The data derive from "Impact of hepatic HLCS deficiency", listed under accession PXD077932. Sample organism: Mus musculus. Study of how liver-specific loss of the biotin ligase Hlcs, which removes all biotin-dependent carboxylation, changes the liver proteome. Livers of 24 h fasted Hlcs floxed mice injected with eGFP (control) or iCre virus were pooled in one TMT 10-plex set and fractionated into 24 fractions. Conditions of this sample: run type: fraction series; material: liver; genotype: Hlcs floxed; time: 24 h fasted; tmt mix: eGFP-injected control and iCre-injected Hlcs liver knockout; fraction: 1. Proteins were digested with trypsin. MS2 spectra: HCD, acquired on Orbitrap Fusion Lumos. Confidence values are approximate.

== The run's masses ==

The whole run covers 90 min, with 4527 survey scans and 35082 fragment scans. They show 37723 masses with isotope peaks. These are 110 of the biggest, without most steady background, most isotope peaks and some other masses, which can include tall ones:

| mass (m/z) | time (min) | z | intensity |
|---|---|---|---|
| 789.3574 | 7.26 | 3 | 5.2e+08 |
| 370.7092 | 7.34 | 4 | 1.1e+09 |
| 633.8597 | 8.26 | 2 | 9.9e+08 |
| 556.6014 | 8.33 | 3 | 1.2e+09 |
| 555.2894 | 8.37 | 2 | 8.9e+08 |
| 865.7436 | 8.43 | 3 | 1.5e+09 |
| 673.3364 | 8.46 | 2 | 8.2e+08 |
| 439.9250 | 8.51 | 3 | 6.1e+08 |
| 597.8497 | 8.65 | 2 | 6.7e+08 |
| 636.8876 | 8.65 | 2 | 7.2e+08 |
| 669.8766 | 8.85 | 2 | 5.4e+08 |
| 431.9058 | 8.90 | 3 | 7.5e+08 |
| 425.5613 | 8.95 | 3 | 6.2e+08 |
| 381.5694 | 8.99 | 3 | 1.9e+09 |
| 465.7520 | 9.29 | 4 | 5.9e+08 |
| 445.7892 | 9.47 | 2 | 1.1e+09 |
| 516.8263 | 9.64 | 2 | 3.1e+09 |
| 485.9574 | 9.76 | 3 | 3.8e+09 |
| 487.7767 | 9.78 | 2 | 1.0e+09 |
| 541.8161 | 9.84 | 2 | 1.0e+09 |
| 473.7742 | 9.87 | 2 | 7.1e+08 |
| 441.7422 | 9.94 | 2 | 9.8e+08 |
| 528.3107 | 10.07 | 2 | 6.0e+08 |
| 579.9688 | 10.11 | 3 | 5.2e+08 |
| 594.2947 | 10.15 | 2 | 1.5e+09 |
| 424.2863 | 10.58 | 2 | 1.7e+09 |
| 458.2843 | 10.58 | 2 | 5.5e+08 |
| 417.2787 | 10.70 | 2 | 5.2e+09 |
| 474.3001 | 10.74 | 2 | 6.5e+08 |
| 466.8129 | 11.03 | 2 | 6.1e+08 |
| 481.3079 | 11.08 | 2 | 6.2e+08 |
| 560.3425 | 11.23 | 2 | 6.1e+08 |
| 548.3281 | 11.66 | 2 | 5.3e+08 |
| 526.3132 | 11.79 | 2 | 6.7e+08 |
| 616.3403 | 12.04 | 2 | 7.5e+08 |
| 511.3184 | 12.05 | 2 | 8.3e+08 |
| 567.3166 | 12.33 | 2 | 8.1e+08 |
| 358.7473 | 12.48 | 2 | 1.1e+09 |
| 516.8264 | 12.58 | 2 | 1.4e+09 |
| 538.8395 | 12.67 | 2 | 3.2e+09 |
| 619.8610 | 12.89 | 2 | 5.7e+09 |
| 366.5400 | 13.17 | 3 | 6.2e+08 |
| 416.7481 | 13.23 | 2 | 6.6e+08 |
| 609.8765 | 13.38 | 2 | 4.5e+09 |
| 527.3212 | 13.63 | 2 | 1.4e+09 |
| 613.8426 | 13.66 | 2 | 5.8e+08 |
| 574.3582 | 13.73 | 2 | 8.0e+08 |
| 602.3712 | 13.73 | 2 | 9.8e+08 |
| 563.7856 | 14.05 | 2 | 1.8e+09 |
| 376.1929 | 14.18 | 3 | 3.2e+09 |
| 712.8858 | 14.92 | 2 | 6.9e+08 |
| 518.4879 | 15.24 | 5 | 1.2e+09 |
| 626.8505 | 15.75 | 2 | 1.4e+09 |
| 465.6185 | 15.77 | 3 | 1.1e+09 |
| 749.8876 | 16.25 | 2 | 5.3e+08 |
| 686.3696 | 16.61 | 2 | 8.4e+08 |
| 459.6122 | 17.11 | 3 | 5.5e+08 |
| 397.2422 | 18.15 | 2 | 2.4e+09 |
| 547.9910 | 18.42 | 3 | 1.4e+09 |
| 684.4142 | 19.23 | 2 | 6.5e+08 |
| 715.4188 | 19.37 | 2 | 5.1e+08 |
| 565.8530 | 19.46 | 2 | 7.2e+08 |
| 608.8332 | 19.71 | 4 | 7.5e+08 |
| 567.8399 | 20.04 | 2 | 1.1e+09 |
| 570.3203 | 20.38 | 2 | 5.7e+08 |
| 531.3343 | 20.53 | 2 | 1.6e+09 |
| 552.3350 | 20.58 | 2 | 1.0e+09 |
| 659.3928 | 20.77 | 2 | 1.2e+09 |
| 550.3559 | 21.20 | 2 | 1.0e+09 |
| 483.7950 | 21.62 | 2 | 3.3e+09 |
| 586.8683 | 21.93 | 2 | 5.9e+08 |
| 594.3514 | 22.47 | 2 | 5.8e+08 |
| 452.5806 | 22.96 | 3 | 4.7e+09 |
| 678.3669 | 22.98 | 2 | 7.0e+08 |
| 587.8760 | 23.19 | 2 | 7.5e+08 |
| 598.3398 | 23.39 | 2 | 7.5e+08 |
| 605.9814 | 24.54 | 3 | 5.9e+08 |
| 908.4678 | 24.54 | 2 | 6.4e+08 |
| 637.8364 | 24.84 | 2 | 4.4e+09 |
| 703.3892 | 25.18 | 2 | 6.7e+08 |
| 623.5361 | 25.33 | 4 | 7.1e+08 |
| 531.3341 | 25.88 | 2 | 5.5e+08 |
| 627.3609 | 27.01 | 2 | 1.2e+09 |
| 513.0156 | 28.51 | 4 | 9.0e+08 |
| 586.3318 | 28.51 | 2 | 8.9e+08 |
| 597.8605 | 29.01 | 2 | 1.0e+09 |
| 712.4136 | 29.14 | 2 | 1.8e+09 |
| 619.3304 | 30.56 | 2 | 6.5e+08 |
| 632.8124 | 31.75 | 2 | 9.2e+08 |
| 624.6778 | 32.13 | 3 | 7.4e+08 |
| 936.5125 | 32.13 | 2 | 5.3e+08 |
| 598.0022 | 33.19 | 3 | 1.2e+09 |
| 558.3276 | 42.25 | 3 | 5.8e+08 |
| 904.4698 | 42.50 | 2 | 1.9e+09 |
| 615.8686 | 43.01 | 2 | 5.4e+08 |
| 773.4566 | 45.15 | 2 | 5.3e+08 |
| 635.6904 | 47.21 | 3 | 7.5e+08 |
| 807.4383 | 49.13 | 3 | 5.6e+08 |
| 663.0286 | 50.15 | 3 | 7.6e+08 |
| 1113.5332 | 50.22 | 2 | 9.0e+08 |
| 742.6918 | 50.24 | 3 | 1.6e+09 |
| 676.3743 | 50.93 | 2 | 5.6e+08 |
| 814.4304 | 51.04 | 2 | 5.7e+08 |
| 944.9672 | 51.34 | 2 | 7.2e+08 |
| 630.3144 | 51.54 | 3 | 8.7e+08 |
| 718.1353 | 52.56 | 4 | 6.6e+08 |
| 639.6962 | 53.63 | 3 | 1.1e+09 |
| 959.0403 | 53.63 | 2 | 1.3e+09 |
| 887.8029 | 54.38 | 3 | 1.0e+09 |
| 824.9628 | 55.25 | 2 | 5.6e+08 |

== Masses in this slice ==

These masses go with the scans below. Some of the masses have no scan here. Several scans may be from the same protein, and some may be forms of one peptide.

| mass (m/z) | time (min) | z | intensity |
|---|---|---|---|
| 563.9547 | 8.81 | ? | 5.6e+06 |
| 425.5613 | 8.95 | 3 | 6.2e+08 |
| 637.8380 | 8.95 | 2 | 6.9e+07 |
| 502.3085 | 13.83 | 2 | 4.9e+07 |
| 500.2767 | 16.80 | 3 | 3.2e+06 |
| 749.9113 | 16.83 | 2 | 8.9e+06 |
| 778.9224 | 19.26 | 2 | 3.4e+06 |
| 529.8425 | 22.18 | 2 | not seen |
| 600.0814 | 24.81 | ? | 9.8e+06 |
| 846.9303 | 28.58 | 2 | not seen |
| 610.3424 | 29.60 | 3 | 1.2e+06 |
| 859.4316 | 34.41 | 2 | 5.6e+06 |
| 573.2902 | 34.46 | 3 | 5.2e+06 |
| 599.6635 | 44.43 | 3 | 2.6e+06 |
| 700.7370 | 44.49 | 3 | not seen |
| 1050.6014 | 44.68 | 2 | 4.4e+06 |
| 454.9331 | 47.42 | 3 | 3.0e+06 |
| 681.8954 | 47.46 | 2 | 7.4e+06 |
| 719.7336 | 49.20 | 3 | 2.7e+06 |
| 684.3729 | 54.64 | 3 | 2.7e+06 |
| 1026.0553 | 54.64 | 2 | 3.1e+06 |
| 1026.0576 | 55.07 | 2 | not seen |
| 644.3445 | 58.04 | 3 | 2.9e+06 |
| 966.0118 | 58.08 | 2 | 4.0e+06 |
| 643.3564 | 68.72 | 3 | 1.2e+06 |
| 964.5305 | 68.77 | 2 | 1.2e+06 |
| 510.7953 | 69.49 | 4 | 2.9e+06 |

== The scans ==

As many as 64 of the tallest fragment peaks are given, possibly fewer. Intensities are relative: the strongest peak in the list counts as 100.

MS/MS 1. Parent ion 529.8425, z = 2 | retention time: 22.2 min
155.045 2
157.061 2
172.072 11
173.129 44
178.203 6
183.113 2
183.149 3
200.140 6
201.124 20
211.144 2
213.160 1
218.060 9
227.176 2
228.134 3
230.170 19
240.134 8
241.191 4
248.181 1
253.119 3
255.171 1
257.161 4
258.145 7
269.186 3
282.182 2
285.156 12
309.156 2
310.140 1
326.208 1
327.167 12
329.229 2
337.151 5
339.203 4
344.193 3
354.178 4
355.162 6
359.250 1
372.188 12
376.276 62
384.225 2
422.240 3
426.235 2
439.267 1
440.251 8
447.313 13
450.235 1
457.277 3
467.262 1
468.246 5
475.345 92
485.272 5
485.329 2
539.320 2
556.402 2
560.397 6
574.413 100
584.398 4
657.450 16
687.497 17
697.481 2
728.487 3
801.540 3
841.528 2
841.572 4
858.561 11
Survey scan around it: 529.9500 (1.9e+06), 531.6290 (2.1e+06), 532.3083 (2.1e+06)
Fragment assignments: y1 +K[TMT6plex] 376.28, y2 +V 475.35, y3 +V 574.41, y4 +I 687.50, y5 +N 801.54, y6 +G 858.56, b2 +SL 201.12, b3 +G 258.15, b4 +N 372.19, b5 +I 485.27, y1-NH3 359.25, y3-H2O 556.40, y6-NH3 841.53, b2-H2O 183.11, b3-H2O 240.13, b4-H2O 354.18, b4-NH3 355.16, b5-H2O 467.26, b5-NH3 468.25, a2 173.13, a4 344.19, a5 457.28, GN internal 172.07, NI-CO internal 200.14, IV internal 213.16, NI internal 228.13, LGN internal 285.16, GNIV internal 384.23, whole tag 230.17
ID: SLGNIVVK[TMT6plex]
Conf.: 0.99
Next best: none close
From: Acyl-CoA synthetase short-chain family member 3, mitochondrial (Acss3, Q14DH7)

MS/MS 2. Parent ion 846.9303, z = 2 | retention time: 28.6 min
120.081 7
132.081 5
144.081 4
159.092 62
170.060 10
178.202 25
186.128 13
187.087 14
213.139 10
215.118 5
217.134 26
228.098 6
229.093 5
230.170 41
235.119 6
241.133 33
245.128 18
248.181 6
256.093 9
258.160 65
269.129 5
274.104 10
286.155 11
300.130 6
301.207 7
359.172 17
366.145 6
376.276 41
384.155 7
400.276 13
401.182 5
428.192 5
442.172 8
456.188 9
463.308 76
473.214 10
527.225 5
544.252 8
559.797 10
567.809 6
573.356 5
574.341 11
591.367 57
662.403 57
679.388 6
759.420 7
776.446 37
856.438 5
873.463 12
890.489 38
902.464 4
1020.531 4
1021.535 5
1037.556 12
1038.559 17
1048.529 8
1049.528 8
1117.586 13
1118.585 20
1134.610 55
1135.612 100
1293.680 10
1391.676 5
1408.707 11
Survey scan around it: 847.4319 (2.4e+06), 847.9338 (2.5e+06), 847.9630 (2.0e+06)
Fragment assignments: y1 +K[TMT6plex] 376.28, y2 +S 463.31, y3 +Q 591.37, y4 +A 662.40, y5 +N 776.45, y6 +N 890.49, y7 +F 1037.56, y8 +P 1134.61, y8^2+ 567.81, b2 +WV 286.16, b3 +D 401.18, y3-H2O 573.36, y3-NH3 574.34, y5-NH3 759.42, y6-NH3 873.46, y7-NH3 1020.53, y8-NH3 1117.59, a2 258.16, PF-CO internal 217.13, NN internal 229.09, PF internal 245.13, DGT-H2O internal 256.09, DGT internal 274.10, NNA internal 300.13, PFN internal 359.17, NNAQ internal 428.19, PFNN internal 473.21, PFNNA internal 544.25, imm F 120.08, imm W 159.09, whole tag 230.17, y7-NH3 isotope 1021.54
ID: WVDGTPFNNAQSK[TMT6plex]
Conf.: 0.99
Next best: none close
From: C-type lectin domain family 4 member F (Clec4f, P70194)

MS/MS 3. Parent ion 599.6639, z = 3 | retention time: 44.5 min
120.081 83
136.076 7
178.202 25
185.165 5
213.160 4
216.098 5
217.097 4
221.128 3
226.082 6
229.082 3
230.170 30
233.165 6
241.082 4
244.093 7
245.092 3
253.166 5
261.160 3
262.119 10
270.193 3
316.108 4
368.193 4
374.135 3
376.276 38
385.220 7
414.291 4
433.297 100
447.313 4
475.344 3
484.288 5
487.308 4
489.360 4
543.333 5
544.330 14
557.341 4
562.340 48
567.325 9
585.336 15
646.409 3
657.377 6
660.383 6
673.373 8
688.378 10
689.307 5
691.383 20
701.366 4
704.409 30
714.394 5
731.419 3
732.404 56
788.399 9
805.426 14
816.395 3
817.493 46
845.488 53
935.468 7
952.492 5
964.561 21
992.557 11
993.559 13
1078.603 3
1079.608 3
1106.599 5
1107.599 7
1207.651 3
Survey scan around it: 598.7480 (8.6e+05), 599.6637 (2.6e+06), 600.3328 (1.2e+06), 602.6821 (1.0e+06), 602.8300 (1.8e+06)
Fragment assignments: y1 +K[TMT6plex] 376.28, y2 +G 433.30, y3 +E 562.34, y4 +E 691.38, y5 +N 805.43, y6 +F 952.49, b2 +IR 270.19, b3 +D 385.22, b4 +V 484.29, b5 +T 585.34, b6 +F 732.40, b7 +L 845.49, b8 +F 992.56, b9 +N 1106.60, y3-H2O 544.33, y4-H2O 673.37, y5-NH3 788.40, y6-NH3 935.47, b2-NH3 253.17, b3-NH3 368.19, b5-H2O 567.33, b6-H2O 714.39, a5 557.34, a6 704.41, a7 817.49, a8 964.56, a9 1078.60, NE-CO internal 216.10, NE-H2O internal 226.08, FL-CO internal 233.17, NE internal 244.09, FL internal 261.16, FN internal 262.12, imm F 120.08, whole tag 230.17, b8 isotope 993.56, a9 isotope 1079.61, b9 isotope 1107.60
ID: IRDVTFLFNEEGK[TMT6plex]
Conf.: 0.99
Next best: none close
From: E3 ubiquitin-protein ligase UBR4 (Ubr4, A2AN08)

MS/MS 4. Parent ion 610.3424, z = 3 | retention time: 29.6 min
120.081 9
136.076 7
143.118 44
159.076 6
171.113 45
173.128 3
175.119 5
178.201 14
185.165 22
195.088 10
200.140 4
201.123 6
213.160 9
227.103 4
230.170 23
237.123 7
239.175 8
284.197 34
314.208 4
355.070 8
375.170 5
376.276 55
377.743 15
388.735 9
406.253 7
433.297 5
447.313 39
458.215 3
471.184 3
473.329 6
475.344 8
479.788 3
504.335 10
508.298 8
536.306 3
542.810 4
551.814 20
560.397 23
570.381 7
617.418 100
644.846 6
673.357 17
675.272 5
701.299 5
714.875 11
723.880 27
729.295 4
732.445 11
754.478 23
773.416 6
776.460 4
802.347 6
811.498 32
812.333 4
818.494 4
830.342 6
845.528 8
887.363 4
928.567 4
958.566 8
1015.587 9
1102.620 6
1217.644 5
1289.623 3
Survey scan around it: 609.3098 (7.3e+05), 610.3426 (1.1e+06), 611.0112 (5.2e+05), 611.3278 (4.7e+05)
Fragment assignments: y1 +K[TMT6plex] 376.28, y2 +A 447.31, y3 +L 560.40, y4 +G 617.42, y5 +H 754.48, y5^2+ 377.74, y6 +G 811.50, y6^2+ 406.25, y7 +F 958.57, y7^2+ 479.79, y8 +G 1015.59, y8^2+ 508.30, y9 +S 1102.62, y9^2+ 551.81, y10 +D 1217.64, y11^2+ +A 644.85, y12^2+ +G 673.36, y13^2+ +T 723.88, y14^2+ +V 773.42, b2 +AV 171.11, b3 +L 284.20, y9-H2O^2+ 542.81, y13-H2O^2+ 714.88, a2 143.12, TG internal 159.08, VT-CO internal 173.13, VL-CO internal 185.17, GH internal 195.09, VT internal 201.12, VL internal 213.16, LVT internal 314.21, imm F 120.08, whole tag 230.17
ID: AVLVTGADSGFGHGLAK[TMT6plex]
Conf.: 0.99
Next best: none close
From: Estradiol 17-beta-dehydrogenase 2 (Hsd17b2, P51658)

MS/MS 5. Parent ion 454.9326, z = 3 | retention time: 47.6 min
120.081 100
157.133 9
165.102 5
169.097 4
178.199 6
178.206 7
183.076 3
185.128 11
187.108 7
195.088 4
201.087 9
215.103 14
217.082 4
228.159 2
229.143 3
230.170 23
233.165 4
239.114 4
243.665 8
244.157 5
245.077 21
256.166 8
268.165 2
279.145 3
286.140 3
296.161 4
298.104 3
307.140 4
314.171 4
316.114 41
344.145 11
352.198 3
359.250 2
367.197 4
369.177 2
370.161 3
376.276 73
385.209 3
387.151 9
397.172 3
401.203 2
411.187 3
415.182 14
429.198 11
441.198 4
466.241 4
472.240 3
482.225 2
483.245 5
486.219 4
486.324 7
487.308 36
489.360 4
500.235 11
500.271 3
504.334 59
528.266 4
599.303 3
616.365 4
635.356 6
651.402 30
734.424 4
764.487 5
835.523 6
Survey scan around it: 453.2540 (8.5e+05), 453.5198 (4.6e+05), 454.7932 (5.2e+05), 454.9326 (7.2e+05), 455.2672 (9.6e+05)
Fragment assignments: y1 +K[TMT6plex] 376.28, y2 +Q 504.33, y3 +F 651.40, y4 +L 764.49, y5 +A 835.52, b2 +VD 215.10, b3 +E 344.15, b4 +A 415.18, b5 +I 528.27, b6 +A 599.30, y1-NH3 359.25, y2-H2O 486.32, y2-NH3 487.31, y2-NH3^2+ 244.16, b4-H2O 397.17, a2 187.11, a5 500.27, AI-CO internal 157.13, EA-H2O internal 183.08, AI internal 185.13, EA internal 201.09, DE-CO internal 217.08, DE internal 245.08, AIA internal 256.17, EAI-H2O internal 296.16, DEA-H2O internal 298.10, EAI internal 314.17, DEA internal 316.11, EAIA internal 385.21, DEAI internal 429.20, imm F 120.08, whole tag 230.17
ID: VDEAIALFQK[TMT6plex]
Conf.: 0.99
Next best: none close
From: Valine--tRNA ligase (Vars1, Q9Z1Q9)

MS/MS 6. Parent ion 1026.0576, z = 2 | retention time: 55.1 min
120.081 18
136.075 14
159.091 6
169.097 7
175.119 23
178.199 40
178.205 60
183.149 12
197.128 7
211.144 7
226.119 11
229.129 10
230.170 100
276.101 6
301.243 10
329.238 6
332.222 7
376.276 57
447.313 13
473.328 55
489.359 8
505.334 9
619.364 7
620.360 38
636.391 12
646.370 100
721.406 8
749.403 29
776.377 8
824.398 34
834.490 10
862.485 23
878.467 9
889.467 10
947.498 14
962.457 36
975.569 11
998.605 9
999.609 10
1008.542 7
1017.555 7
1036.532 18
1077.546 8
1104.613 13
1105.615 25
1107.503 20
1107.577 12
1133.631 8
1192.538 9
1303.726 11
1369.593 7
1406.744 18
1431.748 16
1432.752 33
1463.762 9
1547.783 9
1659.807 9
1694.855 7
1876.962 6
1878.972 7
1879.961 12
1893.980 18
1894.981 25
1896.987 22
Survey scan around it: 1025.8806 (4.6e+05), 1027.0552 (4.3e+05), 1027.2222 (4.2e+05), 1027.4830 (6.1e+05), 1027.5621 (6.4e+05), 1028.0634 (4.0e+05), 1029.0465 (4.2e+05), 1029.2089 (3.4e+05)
Fragment assignments: y1 +R 175.12, y6 646.37, y9 +VSD 947.50, y13 1431.75, b2 +[TMT6plex]-KF 505.33, b3 +D 620.36, b4 +E 749.40, b5 +I 862.49, b6 +L 975.57, b7 +E 1104.61, y2-NH3 229.13, a4 721.41, a5 834.49, imm F 120.08, whole tag 230.17
ID: [TMT6plex]-KFDEILEVSDGIMVAR
Conf.: 0.60
Next best: K[TMT6plex]FDEILEVSDGIMVAR 0.25
These differ only in where the modification sits.
From: a variant or close relative of Pyruvate kinase PKLR (Pklr, P53657)

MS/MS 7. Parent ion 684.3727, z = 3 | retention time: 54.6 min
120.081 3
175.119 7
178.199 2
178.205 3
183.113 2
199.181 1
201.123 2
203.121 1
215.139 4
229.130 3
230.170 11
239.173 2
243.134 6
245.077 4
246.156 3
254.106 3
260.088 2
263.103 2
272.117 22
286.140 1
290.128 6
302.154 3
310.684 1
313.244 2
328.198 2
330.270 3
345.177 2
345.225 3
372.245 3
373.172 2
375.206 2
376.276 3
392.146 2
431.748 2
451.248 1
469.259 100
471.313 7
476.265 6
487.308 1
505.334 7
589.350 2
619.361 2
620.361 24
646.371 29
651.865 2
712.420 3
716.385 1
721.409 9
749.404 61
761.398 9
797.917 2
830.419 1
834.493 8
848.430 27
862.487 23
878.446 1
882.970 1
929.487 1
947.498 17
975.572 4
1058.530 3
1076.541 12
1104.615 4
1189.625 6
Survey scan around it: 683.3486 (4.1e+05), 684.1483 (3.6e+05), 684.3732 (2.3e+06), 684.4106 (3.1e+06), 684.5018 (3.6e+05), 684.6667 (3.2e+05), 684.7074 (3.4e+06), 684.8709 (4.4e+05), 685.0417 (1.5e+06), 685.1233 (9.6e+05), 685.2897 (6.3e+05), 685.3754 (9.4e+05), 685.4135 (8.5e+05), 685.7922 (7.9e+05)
Fragment assignments: y1 +R 175.12, y2 +A 246.16, y3 +V 345.23, y4 +M 476.27, y5 +I 589.35, y6 +G 646.37, y7 +D 761.40, y8 +S 848.43, y9 +V 947.50, y10 +E 1076.54, y11 +L 1189.63, y12^2+ +I 651.87, y13^2+ +E 716.39, b2 +K[TMT6plex]F 505.33, b3 +D 620.36, b3^2+ 310.68, b4 +E 749.40, b4^2+ 375.21, b5 +I 862.49, b5^2+ 431.75, b6 +L 975.57, b7 +E 1104.62, y2-NH3 229.13, y3-NH3 328.20, y8-H2O 830.42, y9-H2O 929.49, y10-H2O 1058.53, a1 330.27, a4 721.41, a5 834.49, EI-CO internal 215.14, EI internal 243.13, DE internal 245.08, SDG internal 260.09, FD internal 263.10, DGI internal 286.14, GIM internal 302.15, SDGI internal 373.17, FDE internal 392.15, imm F 120.08, whole tag 230.17
ID: K[TMT6plex]FDEILEVSDGIMVAR
Conf.: 0.98
Next best: none close
From: a variant or close relative of Pyruvate kinase PKLR (Pklr, P53657)

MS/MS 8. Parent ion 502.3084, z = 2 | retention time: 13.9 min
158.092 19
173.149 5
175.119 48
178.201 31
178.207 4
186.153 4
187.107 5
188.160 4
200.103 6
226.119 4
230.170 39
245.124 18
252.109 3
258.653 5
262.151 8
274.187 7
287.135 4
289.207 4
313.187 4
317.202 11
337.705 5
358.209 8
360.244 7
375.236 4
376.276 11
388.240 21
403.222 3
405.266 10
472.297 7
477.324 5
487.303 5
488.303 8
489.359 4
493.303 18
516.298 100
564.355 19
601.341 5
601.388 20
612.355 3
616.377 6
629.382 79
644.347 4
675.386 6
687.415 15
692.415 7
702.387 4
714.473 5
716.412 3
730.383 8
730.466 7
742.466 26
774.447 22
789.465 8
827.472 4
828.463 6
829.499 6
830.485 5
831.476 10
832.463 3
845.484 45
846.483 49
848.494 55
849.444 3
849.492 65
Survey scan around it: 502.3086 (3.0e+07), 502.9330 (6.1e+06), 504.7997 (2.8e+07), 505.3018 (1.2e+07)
Fragment assignments: y1 +R 175.12, y2 +S 262.15, y3 +L 375.24, y5 +QL 616.38, y6 +A 687.42, b1 +[TMT6plex]-S 317.20, b2 +A 388.24, b3 +Q 516.30, b4 +L 629.38, b5 +L 742.47, b6 +S 829.50, y1-NH3 158.09, y2-NH3 245.12, y3-NH3 358.21, b4-NH3 612.36, a1 289.21, a2 360.24, a3 488.30, a4 601.39, a5 714.47, precursor-H2O^2+ 493.30, AQ internal 200.10, AQL internal 313.19, whole tag 230.17
ID: [TMT6plex]-SAQLLSR
Conf.: 0.98
Next best: none close
From: Pyruvate kinase PKLR (Pklr, P53657) (or a close relative)

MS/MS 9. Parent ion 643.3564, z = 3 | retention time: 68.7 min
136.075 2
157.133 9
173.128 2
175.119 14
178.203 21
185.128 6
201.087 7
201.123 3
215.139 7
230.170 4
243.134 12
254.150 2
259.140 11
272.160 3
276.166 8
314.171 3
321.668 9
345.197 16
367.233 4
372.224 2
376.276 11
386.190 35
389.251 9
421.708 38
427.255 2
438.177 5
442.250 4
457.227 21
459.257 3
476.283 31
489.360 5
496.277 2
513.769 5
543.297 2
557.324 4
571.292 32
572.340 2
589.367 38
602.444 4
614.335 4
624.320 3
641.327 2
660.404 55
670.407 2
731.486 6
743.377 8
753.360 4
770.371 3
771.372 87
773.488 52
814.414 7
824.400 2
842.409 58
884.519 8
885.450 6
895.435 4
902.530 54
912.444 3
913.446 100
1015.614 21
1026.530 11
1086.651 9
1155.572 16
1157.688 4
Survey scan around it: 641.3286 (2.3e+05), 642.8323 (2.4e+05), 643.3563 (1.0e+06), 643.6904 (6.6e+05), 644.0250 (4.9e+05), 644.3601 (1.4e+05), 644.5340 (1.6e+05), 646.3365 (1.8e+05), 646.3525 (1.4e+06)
Fragment assignments: y1 +R 175.12, y2 +T 276.17, y3 +I 389.25, y4 +S 476.28, y5 +L 589.37, y6 +A 660.40, y7 +L 773.49, y8 +E 902.53, y9 +L 1015.61, y10 +A 1086.65, y11 +A 1157.69, y14^3+ +EAE 496.28, b1 +[TMT6plex]-D 345.20, b2 +P 442.25, b3 +E 571.29, b5 +AE 771.37, b6 +A 842.41, b7 +A 913.45, b8 +L 1026.53, b9 +E 1155.57, y2-NH3 259.14, y3-NH3 372.22, y4-NH3 459.26, y5-NH3 572.34, y8-H2O 884.52, b4-H2O 624.32, b5-H2O 753.36, b6-H2O 824.40, b7-H2O 895.44, a3 543.30, a5 743.38, a6 814.41, a7 885.45, AL-CO internal 157.13, LS-CO internal 173.13, AL internal 185.13, EA internal 201.09, LS internal 201.12, IT internal 215.14, LE internal 243.13, ALS-H2O internal 254.15, ALS internal 272.16, ALE internal 314.17, ALEL internal 427.26, whole tag 230.17
ID: [TMT6plex]-DPEAEAALELALSITR
Conf.: 0.99
Next best: none close
From: Valine--tRNA ligase (Vars1, Q9Z1Q9)

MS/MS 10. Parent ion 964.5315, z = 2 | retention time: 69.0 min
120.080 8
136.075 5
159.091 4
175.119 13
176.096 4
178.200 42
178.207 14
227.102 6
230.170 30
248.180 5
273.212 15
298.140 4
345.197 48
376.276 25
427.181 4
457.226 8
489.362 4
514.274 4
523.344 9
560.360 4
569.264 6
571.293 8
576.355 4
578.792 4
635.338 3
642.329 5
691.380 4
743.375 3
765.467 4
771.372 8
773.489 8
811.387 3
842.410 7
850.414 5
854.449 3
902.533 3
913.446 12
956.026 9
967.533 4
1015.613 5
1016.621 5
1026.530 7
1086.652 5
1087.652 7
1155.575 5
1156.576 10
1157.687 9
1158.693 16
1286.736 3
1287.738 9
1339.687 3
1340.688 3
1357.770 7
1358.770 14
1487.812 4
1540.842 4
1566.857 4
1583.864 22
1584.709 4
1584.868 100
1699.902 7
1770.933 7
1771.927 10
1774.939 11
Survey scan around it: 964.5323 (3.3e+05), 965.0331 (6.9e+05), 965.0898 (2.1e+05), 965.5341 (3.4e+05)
Same neutral mass as scan 9, at another charge and at about the same time. Shared peaks include scan 9's b8, b9, y1, y7, y8, y9, y10 and y11.
Fragment assignments: y1 +R 175.12, y7 773.49, y8 +E 902.53, y9 +L 1015.61, y10 +A 1086.65, y11 +A 1157.69, y12 +E 1286.74, y13 +A 1357.77, y15 +PE 1583.86, b1 +[TMT6plex]-D 345.20, b3 +PE 571.29, b4 +A 642.33, b5 +E 771.37, b6 +A 842.41, b7 +A 913.45, b8 +L 1026.53, b9 +E 1155.58, b11 +LA 1339.69, a5 743.38, precursor-NH3^2+ 956.03, PEA internal 298.14, PEAE internal 427.18, whole tag 230.17, y9 isotope 1016.62, y10 isotope 1087.65, b11 isotope 1340.69
ID: [TMT6plex]-DPEAEAALELALSITR
Conf.: 0.99
Next best: none close
From: Valine--tRNA ligase (Vars1, Q9Z1Q9)

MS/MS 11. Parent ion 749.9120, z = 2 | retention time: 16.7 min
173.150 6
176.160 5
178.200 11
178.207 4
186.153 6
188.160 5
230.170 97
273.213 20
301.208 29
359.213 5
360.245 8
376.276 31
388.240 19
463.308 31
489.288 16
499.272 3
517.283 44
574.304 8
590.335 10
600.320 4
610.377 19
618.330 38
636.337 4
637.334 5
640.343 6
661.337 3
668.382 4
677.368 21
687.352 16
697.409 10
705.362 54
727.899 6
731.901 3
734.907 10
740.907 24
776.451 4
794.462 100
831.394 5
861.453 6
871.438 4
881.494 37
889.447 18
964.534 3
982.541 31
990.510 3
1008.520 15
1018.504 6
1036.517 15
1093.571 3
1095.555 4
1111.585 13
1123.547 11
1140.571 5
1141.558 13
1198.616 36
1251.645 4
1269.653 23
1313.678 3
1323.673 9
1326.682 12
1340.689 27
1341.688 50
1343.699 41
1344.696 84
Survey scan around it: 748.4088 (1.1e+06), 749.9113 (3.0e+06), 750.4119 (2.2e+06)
Fragment assignments: y1 +K[TMT6plex] 376.28, y2 +S 463.31, y3 +F 610.38, y4 +S 697.41, y5 +P 794.46, y6 +S 881.49, y7 +T 982.54, y8 +E 1111.59, y9 +S 1198.62, b1 +[TMT6plex]-A 301.21, b2 +S 388.24, b3 +E 517.28, b4 +T 618.33, b5 +S 705.36, b7 +PS 889.45, b8 +F 1036.52, b9 +S 1123.55, y5-H2O 776.45, y7-H2O 964.53, y8-H2O 1093.57, b3-H2O 499.27, b4-H2O 600.32, b5-H2O 687.35, b7-H2O 871.44, b8-H2O 1018.50, a1 273.21, a2 360.25, a3 489.29, a4 590.34, a5 677.37, a7 861.45, a8 1008.52, a9 1095.56, precursor-H2O^2+ 740.91, whole tag 230.17
ID: [TMT6plex]-ASETSPSFSK[TMT6plex]
Conf.: 0.99
Next best: none close
From: Ataxin-2 (Atxn2, O70305)

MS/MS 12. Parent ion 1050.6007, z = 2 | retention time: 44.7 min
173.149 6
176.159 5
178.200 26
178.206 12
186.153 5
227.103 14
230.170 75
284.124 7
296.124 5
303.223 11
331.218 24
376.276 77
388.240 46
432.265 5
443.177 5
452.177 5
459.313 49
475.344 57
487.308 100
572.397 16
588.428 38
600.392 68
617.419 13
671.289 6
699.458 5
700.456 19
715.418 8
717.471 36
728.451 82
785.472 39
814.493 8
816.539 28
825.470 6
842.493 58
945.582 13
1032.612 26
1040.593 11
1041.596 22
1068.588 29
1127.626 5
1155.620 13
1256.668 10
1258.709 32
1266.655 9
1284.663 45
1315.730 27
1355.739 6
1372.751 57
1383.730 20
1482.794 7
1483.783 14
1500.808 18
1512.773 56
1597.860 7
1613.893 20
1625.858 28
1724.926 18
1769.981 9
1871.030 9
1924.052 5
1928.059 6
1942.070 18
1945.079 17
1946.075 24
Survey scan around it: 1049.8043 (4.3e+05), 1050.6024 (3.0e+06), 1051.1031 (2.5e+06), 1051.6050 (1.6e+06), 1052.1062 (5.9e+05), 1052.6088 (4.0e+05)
Fragment assignments: y1 +K[TMT6plex] 376.28, y2 +V 475.34, y3 +I 588.43, y4 +E 717.47, y5 +V 816.54, y6 +E 945.58, y7 +S 1032.61, y9 +PE 1258.71, y10 +G 1315.73, y11 +G 1372.75, y12 +Q 1500.81, y13 +L 1613.89, y15 +GV 1769.98, b1 +[TMT6plex]-T 331.22, b2 +G 388.24, b3 +V 487.31, b4 +L 600.39, b5 +Q 728.45, b6 +G 785.47, b7 +G 842.49, b9 +PE 1068.59, b10 +S 1155.62, b11 +E 1284.66, b12 +V 1383.73, b13 +E 1512.77, b14 +I 1625.86, b15 +V 1724.93, y4-H2O 699.46, y12-H2O 1482.79, y12-NH3 1483.78, b7-NH3 825.47, b11-H2O 1266.66, a1 303.22, a3 459.31, a4 572.40, a5 700.46, a7 814.49, a9 1040.59, a10 1127.63, a11 1256.67, a12 1355.74, a14 1597.86, precursor-H2O^2+ 1041.60, PE internal 227.10, GPE internal 284.12, PESE internal 443.18, PESEVE internal 671.29, whole tag 230.17
ID: [TMT6plex]-TGVLQGGPESEVEIVK[TMT6plex]
Conf.: 0.99
Next best: none close
From: Pyruvate kinase PKLR (Pklr, P53657)

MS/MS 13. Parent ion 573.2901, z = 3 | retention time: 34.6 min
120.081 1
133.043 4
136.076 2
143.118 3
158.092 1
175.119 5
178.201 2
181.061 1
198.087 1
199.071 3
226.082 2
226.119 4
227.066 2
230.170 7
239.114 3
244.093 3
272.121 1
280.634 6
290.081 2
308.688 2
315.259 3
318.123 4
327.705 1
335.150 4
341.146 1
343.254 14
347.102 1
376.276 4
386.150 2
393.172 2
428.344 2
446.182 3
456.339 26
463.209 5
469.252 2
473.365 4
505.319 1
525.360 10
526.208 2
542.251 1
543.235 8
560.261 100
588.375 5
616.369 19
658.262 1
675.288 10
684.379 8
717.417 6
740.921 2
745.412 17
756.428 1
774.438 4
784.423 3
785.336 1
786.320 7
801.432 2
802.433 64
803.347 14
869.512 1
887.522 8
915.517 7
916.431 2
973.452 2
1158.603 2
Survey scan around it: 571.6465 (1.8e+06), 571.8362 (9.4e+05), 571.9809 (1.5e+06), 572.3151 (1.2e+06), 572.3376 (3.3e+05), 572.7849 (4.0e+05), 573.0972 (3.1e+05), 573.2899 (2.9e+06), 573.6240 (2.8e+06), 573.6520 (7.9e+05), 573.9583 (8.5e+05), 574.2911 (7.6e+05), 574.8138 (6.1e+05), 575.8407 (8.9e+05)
Fragment assignments: y1 +R 175.12, y2 +C[Carbamidomethyl] 335.15, y3 +Q 463.21, y4 +P 560.26, y4^2+ 280.63, y5 +D 675.29, y6 +Q 803.35, y7 +L 916.43, y8 +G 973.45, b1 +[TMT6plex]-L 343.25, b2 +L 456.34, b3 +C[Carbamidomethyl] 616.37, b4 +E 745.41, b5 +G 802.43, b6 +L 915.52, b8 +QD 1158.60, y1-NH3 158.09, y2-NH3 318.12, y3-NH3 446.18, y4-H2O 542.25, y4-NH3 543.24, y4-NH3^2+ 272.12, y5-NH3 658.26, y6-H2O 785.34, y6-NH3 786.32, y6-H2O^2+ 393.17, b5-H2O 784.42, a1 315.26, a2 428.34, a3 588.38, a4 717.42, a5 774.44, a6 887.52, PQ internal 226.12, QD internal 244.09, C[Carbamidomethyl]E internal 290.08, QDP internal 341.15, C[Carbamidomethyl]EG internal 347.10, PQC[Carbamidomethyl] internal 386.15, imm C(cam) 133.04, whole tag 230.17
ID: [TMT6plex]-LLC[Carbamidomethyl]EGLQDPQC[Carbamidomethyl]R
Conf.: 0.99
Next best: none close
From: Ribonuclease inhibitor (Rnh1, Q91VI7)

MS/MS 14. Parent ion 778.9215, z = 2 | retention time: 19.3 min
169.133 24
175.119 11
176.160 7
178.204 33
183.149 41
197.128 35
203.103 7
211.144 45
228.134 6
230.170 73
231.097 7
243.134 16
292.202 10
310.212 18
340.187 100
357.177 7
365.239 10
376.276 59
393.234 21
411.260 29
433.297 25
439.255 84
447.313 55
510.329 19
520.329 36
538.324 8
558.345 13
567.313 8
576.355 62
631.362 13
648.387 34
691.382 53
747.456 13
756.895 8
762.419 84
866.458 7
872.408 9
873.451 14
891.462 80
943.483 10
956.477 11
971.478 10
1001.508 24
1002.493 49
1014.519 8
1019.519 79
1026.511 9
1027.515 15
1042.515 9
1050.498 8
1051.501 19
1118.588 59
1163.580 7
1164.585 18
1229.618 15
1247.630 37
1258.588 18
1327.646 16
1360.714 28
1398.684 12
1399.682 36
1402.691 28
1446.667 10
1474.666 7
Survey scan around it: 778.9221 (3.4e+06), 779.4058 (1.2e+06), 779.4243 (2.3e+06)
Fragment assignments: y1 +K[TMT6plex] 376.28, y2 +A 447.31, y3 +E 576.36, y4 +D 691.38, y5 +A 762.42, y6 +E 891.46, y7 +Q 1019.52, y8 +V 1118.59, y9 +E 1247.63, y10 +L 1360.71, b2 +VP 197.13, b3 +L 310.21, b4 +E 439.26, b5 +V 538.32, b8 +QEA 866.46, y3-H2O 558.35, y6-H2O 873.45, y7-H2O 1001.51, y7-NH3 1002.49, y9-H2O 1229.62, b3-H2O 292.20, a2 169.13, a4 411.26, a5 510.33, PL-CO internal 183.15, PL internal 211.14, VQ internal 228.13, LE internal 243.13, PLE internal 340.19, EVQ internal 357.18, PLEVQ internal 567.31, whole tag 230.17
ID: VPLEVQEADEAK[TMT6plex]
Conf.: 0.99
Next best: none close
From: Valine--tRNA ligase (Vars1, Q9Z1Q9)

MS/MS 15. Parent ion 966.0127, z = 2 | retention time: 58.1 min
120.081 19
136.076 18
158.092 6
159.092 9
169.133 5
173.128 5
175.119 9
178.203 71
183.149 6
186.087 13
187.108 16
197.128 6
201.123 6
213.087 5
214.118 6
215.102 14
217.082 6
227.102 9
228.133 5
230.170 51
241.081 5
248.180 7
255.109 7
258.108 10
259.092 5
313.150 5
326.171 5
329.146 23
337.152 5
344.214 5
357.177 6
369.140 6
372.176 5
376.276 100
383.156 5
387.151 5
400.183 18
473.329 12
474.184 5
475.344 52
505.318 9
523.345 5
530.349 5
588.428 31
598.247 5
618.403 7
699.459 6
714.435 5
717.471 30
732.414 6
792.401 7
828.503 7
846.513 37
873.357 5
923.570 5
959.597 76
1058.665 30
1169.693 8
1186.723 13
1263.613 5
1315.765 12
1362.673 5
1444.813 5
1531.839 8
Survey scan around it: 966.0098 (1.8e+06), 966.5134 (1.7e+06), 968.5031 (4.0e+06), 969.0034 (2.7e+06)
Fragment assignments: y1 +K[TMT6plex] 376.28, y2 +V 475.34, y3 +I 588.43, y4 +E 717.47, y5 +E 846.51, y6 +L 959.60, y7 +V 1058.67, y8 +Q 1186.72, y9 +E 1315.77, y10 +E 1444.81, y11 +S 1531.84, b2 +DV 215.10, b3 +N 329.15, b4 +A 400.18, b8 873.36, y4-H2O 699.46, y5-H2O 828.50, y8-NH3 1169.69, b4-NH3 383.16, b6-H2O 598.25, a2 187.11, NA-CO internal 158.09, NA internal 186.09, VN internal 214.12, SE internal 217.08, QV internal 228.13, EE-H2O internal 241.08, EQ internal 258.11, EE internal 259.09, EQV internal 357.18, EEQ-H2O internal 369.14, LEE internal 372.18, EEQ internal 387.15, SEEQ internal 474.18, whole tag 230.17
ID: DVNASEEQVLEEIVK[TMT6plex]
Conf.: 0.99
Next best: none close
From: Acyl-CoA synthetase short-chain family member 3, mitochondrial (Acss3, Q14DH7)

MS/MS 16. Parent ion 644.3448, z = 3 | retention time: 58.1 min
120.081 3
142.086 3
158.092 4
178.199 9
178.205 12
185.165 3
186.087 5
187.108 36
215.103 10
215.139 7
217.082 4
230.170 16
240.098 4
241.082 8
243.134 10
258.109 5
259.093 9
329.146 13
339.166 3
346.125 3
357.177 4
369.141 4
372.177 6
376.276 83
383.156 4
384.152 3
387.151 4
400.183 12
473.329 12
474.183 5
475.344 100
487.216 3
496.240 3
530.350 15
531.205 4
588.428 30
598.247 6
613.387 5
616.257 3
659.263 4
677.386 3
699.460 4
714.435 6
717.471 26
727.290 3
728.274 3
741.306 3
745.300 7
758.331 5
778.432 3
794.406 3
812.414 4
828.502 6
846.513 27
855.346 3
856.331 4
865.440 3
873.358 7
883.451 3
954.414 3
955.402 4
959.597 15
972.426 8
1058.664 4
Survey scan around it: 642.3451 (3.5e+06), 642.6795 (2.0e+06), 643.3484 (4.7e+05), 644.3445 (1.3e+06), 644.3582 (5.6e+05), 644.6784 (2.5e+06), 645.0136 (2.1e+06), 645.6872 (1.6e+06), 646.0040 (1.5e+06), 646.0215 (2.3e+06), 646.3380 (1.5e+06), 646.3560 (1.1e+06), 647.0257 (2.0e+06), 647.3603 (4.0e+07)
The same neutral mass as scan 15, at another charge and at about the same time. Recurring here: scan 15's b8, y1, y2, y3, y4, y5, y6 and y7.
Fragment assignments: y1 +K[TMT6plex] 376.28, y2 +V 475.34, y3 +I 588.43, y4 +E 717.47, y5 +E 846.51, y6 +L 959.60, y7 +V 1058.66, b2 +DV 215.10, b3 +N 329.15, b4 +A 400.18, b5 +S 487.22, b6 +E 616.26, b7 +E 745.30, b8 +Q 873.36, b9 +V 972.43, y4-H2O 699.46, y5-H2O 828.50, b4-NH3 383.16, b6-H2O 598.25, b7-H2O 727.29, b7-NH3 728.27, b8-H2O 855.35, b8-NH3 856.33, b9-H2O 954.41, b9-NH3 955.40, a2 187.11, NA-CO internal 158.09, NA internal 186.09, LE-CO internal 215.14, SE internal 217.08, EQ-H2O internal 240.10, EE-H2O internal 241.08, LE internal 243.13, EQ internal 258.11, EE internal 259.09, EQV-H2O internal 339.17, SEE internal 346.13, EQV internal 357.18, EEQ-H2O internal 369.14, LEE internal 372.18, EEQ internal 387.15, SEEQ internal 474.18, whole tag 230.17
ID: DVNASEEQVLEEIVK[TMT6plex]
Conf.: 0.99
Next best: none close
From: Acyl-CoA synthetase short-chain family member 3, mitochondrial (Acss3, Q14DH7)

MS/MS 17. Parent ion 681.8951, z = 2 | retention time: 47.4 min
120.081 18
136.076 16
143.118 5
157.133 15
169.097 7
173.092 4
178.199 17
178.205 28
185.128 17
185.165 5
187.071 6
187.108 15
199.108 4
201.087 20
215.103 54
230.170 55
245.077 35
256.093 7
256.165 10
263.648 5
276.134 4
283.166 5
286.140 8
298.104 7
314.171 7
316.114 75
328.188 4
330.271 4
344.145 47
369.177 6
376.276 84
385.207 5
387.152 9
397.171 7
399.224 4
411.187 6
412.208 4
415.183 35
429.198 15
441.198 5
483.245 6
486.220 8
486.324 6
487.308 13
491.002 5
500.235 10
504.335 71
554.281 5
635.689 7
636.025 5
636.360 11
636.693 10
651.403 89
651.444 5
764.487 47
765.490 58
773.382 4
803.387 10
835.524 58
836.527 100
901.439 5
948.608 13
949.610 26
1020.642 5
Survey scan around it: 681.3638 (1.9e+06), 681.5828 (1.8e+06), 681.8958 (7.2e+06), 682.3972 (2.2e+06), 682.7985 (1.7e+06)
Same neutral mass as scan 5, at another charge and at about the same time. The peaks in common include that scan's b2, b3, b4, y1, y2, y3, y4 and y5.
Fragment assignments: y1 +K[TMT6plex] 376.28, y2 +Q 504.34, y3 +F 651.40, y4 +L 764.49, y5 +A 835.52, y6 +I 948.61, b2 +VD 215.10, b3 +E 344.15, b4 +A 415.18, y2-H2O 486.32, y2-NH3 487.31, b4-H2O 397.17, a2 187.11, AI-CO internal 157.13, EA-CO internal 173.09, AI internal 185.13, EA internal 201.09, DE internal 245.08, AIA internal 256.17, FQ internal 276.13, DEA-H2O internal 298.10, EAI internal 314.17, DEA internal 316.11, EAIA internal 385.21, DEAI internal 429.20, imm F 120.08, whole tag 230.17
ID: VDEAIALFQK[TMT6plex]
Conf.: 0.99
Next best: none close
From: Valine--tRNA ligase (Vars1, Q9Z1Q9)

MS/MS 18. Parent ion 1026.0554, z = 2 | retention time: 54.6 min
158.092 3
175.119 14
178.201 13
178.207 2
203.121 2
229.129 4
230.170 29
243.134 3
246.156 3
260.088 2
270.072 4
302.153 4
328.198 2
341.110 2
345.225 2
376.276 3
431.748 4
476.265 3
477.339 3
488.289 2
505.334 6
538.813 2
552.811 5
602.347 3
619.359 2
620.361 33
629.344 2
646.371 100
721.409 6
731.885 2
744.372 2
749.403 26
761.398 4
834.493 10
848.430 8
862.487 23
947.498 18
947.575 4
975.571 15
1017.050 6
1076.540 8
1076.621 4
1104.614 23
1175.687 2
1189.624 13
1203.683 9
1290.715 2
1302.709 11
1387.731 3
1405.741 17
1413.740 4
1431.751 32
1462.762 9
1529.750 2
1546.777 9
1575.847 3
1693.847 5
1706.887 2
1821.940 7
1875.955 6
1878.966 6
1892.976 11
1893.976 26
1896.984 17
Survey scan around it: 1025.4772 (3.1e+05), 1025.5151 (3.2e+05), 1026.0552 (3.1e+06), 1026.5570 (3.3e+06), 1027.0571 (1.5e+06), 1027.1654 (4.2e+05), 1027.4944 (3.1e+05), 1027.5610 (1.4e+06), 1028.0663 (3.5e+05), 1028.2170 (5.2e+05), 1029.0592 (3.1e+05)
The same neutral mass as scan 7, at another charge and at about the same time. Shared peaks include that scan's y3, y4, y6, y7, y8, y9, y10 and y11.
Fragment assignments: y1 +R 175.12, y2 +A 246.16, y3 +V 345.23, y4 +M 476.27, y6 +GI 646.37, y7 +D 761.40, y8 +S 848.43, y9 +V 947.50, y10 +E 1076.54, y11 +L 1189.62, y12 +I 1302.71, y13 +E 1431.75, y14 +D 1546.78, y15 +F 1693.85, b2 +K[TMT6plex]F 505.33, b3 +D 620.36, b4 +E 749.40, b5 +I 862.49, b6 +L 975.57, b7 +E 1104.61, b8 +V 1203.68, b8^2+ 602.35, b9 +S 1290.72, b10 +D 1405.74, b11 +G 1462.76, b11^2+ 731.89, b12 +I 1575.85, b13 +M 1706.89, y1-NH3 158.09, y2-NH3 229.13, y3-NH3 328.20, y6-NH3 629.34, y7-NH3 744.37, y13-H2O 1413.74, y14-NH3 1529.75, b10-H2O 1387.73, a2 477.34, a4 721.41, a5 834.49, a6 947.58, a7 1076.62, a8 1175.69, precursor-H2O^2+ 1017.05, EI internal 243.13, SDG internal 260.09, GIM internal 302.15, whole tag 230.17
ID: K[TMT6plex]FDEILEVSDGIMVAR
Conf.: 0.98
Next best: none close
From: a variant or close relative of Pyruvate kinase PKLR (Pklr, P53657)

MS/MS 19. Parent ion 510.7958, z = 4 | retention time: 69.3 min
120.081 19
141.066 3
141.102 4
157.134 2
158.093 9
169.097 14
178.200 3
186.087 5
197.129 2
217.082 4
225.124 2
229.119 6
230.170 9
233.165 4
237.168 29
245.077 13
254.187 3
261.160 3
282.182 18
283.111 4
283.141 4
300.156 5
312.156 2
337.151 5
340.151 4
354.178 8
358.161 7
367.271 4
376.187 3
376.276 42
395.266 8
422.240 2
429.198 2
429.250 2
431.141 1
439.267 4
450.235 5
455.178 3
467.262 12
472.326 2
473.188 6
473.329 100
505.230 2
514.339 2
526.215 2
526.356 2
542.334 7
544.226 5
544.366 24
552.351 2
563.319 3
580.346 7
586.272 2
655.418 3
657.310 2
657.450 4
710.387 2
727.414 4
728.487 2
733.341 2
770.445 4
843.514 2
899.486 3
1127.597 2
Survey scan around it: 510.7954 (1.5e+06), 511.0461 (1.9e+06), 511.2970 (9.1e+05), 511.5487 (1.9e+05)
Fragment assignments: nothing assigned
ID: not identified

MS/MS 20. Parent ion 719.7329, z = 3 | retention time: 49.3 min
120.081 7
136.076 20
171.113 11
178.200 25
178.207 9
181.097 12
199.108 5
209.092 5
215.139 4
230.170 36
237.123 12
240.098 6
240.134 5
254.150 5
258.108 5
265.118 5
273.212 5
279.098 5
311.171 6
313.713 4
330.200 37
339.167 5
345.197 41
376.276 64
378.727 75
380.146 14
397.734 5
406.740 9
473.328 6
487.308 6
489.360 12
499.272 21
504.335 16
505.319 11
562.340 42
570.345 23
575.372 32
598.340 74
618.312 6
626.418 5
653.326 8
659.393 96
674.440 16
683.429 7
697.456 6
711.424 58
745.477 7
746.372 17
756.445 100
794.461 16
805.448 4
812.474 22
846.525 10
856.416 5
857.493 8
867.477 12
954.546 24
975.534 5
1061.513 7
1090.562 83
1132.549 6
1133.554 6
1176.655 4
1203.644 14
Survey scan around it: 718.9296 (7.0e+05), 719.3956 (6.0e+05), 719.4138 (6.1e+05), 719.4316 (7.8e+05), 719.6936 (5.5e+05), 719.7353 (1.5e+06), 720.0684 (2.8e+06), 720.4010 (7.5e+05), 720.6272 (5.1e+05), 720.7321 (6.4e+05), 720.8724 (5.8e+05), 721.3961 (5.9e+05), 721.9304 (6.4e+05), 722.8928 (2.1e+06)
Fragment assignments: y1 +K[TMT6plex] 376.28, y2 +E 505.32, y3 +G 562.34, y4 +P 659.39, y4^2+ 330.20, y5 +P 756.45, y5^2+ 378.73, y6 +T 857.49, y7 +P 954.55, b1 +[TMT6plex]-D 345.20, b3 +PG 499.27, b4 +V 598.34, b5 +I 711.42, b6 +T 812.47, b7 +Y 975.53, b8 +D 1090.56, b9 +L 1203.64, y2-H2O 487.31, b6-H2O 794.46, a4 570.35, a5 683.43, PT-CO internal 171.11, PT-H2O internal 181.10, PT internal 199.11, IT internal 215.14, TY-CO internal 237.12, PGV internal 254.15, TY internal 265.12, YD internal 279.10, TYD internal 380.15, imm Y 136.08, whole tag 230.17
ID: [TMT6plex]-DPGVITYDLPTPPGEK[TMT6plex]
Conf.: 0.99
Next best: none close
From: Valine--tRNA ligase (Vars1, Q9Z1Q9)

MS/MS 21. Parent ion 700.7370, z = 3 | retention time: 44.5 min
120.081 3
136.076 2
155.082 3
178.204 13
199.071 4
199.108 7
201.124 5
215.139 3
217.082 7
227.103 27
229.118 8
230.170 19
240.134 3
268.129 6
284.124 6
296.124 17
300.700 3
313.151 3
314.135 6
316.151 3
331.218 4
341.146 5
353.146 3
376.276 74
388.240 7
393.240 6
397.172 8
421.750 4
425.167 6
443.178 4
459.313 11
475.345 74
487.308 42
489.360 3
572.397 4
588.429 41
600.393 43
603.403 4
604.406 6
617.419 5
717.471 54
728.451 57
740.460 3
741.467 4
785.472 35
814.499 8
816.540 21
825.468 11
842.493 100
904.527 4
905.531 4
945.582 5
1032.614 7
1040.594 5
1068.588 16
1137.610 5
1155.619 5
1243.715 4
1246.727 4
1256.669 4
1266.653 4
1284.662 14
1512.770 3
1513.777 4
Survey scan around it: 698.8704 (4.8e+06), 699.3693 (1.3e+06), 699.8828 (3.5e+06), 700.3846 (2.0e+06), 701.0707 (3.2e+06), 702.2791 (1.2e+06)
The same neutral mass as scan 12, at another charge and at about the same time. Shared peaks include scan 12's b13, y1, y2, y3, y4, y5, y6 and y7.
Fragment assignments: y1 +K[TMT6plex] 376.28, y2 +V 475.35, y3 +I 588.43, y4 +E 717.47, y5 +V 816.54, y6 +E 945.58, y7 +S 1032.61, b1 +[TMT6plex]-T 331.22, b2 +G 388.24, b3 +V 487.31, b4 +L 600.39, b5 +Q 728.45, b6 +G 785.47, b7 +G 842.49, b9 +PE 1068.59, b10 +S 1155.62, b11 +E 1284.66, b13 +VE 1512.77, b7-NH3 825.47, b10-H2O 1137.61, b11-H2O 1266.65, a3 459.31, a4 572.40, a7 814.50, a9 1040.59, a11 1256.67, GP internal 155.08, ES-H2O internal 199.07, PE-CO internal 199.11, EV-CO internal 201.12, ES internal 217.08, PE internal 227.10, EV internal 229.12, GPE internal 284.12, PES-H2O internal 296.12, PES internal 314.14, SEV internal 316.15, GGPE internal 341.15, PESE internal 443.18, whole tag 230.17, b13 isotope 1513.78
ID: [TMT6plex]-TGVLQGGPESEVEIVK[TMT6plex]
Conf.: 0.99
Next best: none close
From: Pyruvate kinase PKLR (Pklr, P53657)

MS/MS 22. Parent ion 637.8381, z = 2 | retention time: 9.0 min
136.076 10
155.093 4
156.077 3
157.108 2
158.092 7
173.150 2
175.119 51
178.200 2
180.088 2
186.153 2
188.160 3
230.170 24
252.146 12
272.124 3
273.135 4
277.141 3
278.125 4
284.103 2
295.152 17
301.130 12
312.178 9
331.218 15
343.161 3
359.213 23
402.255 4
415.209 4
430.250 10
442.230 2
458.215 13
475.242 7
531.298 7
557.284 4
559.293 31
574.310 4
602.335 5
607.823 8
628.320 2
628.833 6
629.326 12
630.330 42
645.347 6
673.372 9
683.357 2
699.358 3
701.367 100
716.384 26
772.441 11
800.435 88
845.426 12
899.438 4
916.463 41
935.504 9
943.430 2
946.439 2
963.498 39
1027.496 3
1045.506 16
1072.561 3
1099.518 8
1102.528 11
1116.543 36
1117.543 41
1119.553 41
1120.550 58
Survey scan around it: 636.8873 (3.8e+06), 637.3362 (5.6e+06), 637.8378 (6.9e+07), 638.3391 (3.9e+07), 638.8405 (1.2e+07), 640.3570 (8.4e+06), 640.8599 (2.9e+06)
Fragment assignments: y1 +R 175.12, y2 +H 312.18, y3 +Y 475.24, y4 +V 574.31, y5 +A 645.35, y6 +A 716.38, y7 +E 845.43, y8 +A 916.46, b1 +[TMT6plex]-E 359.21, b2 +A 430.25, b3 +E 559.29, b4 +A 630.33, b5 +A 701.37, b6 +V 800.44, b7 +Y 963.50, y1-H2O 157.11, y1-NH3 158.09, y2-NH3 295.15, y3-NH3 458.22, y4-NH3 557.28, y5-NH3 628.32, y6-NH3 699.36, y8-NH3 899.44, b5-H2O 683.36, a1 331.22, a2 402.26, a3 531.30, a4 602.34, a5 673.37, a6 772.44, a7 935.50, precursor-H2O^2+ 628.83, precursor-NH3^2+ 629.33, AEA internal 272.12, YH-CO internal 273.14, YH internal 301.13, AEAA internal 343.16, imm Y 136.08, whole tag 230.17
ID: [TMT6plex]-EAEAAVYHR
Conf.: 0.99
Next best: none close
From: Pyruvate kinase PKLR (Pklr, P53657)

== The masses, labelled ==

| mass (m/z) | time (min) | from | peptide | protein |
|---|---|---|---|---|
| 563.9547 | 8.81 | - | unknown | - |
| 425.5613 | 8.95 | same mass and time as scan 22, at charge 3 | [TMT6plex]-EAEAAVYHR | Pklr |
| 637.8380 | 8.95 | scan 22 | [TMT6plex]-EAEAAVYHR | Pklr |
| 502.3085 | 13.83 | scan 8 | [TMT6plex]-SAQLLSR | Pklr (or a close relative) |
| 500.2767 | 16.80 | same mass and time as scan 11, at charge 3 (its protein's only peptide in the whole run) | [TMT6plex]-ASETSPSFSK[TMT6plex] | Atxn2 (rests on one peptide) |
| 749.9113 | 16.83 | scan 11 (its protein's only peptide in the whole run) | [TMT6plex]-ASETSPSFSK[TMT6plex] | Atxn2 (rests on one peptide) |
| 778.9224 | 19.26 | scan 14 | VPLEVQEADEAK[TMT6plex] | Vars1 |
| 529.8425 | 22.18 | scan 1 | SLGNIVVK[TMT6plex] | Acss3 |
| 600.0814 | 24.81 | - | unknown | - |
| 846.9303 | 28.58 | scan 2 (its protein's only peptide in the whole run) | WVDGTPFNNAQSK[TMT6plex] | Clec4f (rests on one peptide) |
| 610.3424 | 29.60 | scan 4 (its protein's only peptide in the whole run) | AVLVTGADSGFGHGLAK[TMT6plex] | Hsd17b2 (rests on one peptide) |
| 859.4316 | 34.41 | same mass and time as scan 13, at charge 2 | [TMT6plex]-LLC[Carbamidomethyl]EGLQDPQC[Carbamidomethyl]R | Rnh1 |
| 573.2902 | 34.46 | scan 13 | [TMT6plex]-LLC[Carbamidomethyl]EGLQDPQC[Carbamidomethyl]R | Rnh1 |
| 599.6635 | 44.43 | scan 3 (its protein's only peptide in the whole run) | IRDVTFLFNEEGK[TMT6plex] | Ubr4 (rests on one peptide) |
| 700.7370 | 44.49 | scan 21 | [TMT6plex]-TGVLQGGPESEVEIVK[TMT6plex] | Pklr |
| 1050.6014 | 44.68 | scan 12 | [TMT6plex]-TGVLQGGPESEVEIVK[TMT6plex] | Pklr |
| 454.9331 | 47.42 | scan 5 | VDEAIALFQK[TMT6plex] | Vars1 |
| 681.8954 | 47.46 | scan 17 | VDEAIALFQK[TMT6plex] | Vars1 |
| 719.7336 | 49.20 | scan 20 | [TMT6plex]-DPGVITYDLPTPPGEK[TMT6plex] | Vars1 |
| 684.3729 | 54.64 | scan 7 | K[TMT6plex]FDEILEVSDGIMVAR | a variant or close relative of Pklr |
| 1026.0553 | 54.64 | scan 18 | K[TMT6plex]FDEILEVSDGIMVAR | a variant or close relative of Pklr |
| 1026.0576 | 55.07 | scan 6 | [TMT6plex]-KFDEILEVSDGIMVAR (site uncertain) | a variant or close relative of Pklr |
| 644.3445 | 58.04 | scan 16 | DVNASEEQVLEEIVK[TMT6plex] | Acss3 |
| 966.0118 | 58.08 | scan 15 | DVNASEEQVLEEIVK[TMT6plex] | Acss3 |
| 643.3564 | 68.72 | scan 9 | [TMT6plex]-DPEAEAALELALSITR | Vars1 |
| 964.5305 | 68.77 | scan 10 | [TMT6plex]-DPEAEAALELALSITR | Vars1 |
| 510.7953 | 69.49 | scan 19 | unknown | - |

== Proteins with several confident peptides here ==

- Scans 1, 15 and 16: 2 peptides of Acyl-CoA synthetase short-chain family member 3, mitochondrial (Acss3, Q14DH7). These scans cover residues 493-500 and 602-616 of its 682 residues.
- Scans 5, 9, 10, 14, 17 and 20: 4 peptides of Valine--tRNA ligase (Vars1, Q9Z1Q9). These scans cover residues 273-288, 1100-1115, 1230-1241 and 1252-1261 of its 1263 residues.
- Scans 6, 7, 8, 12, 18, 21 and 22: 4 peptides of Pyruvate kinase PKLR (Pklr, P53657) or of its close relatives.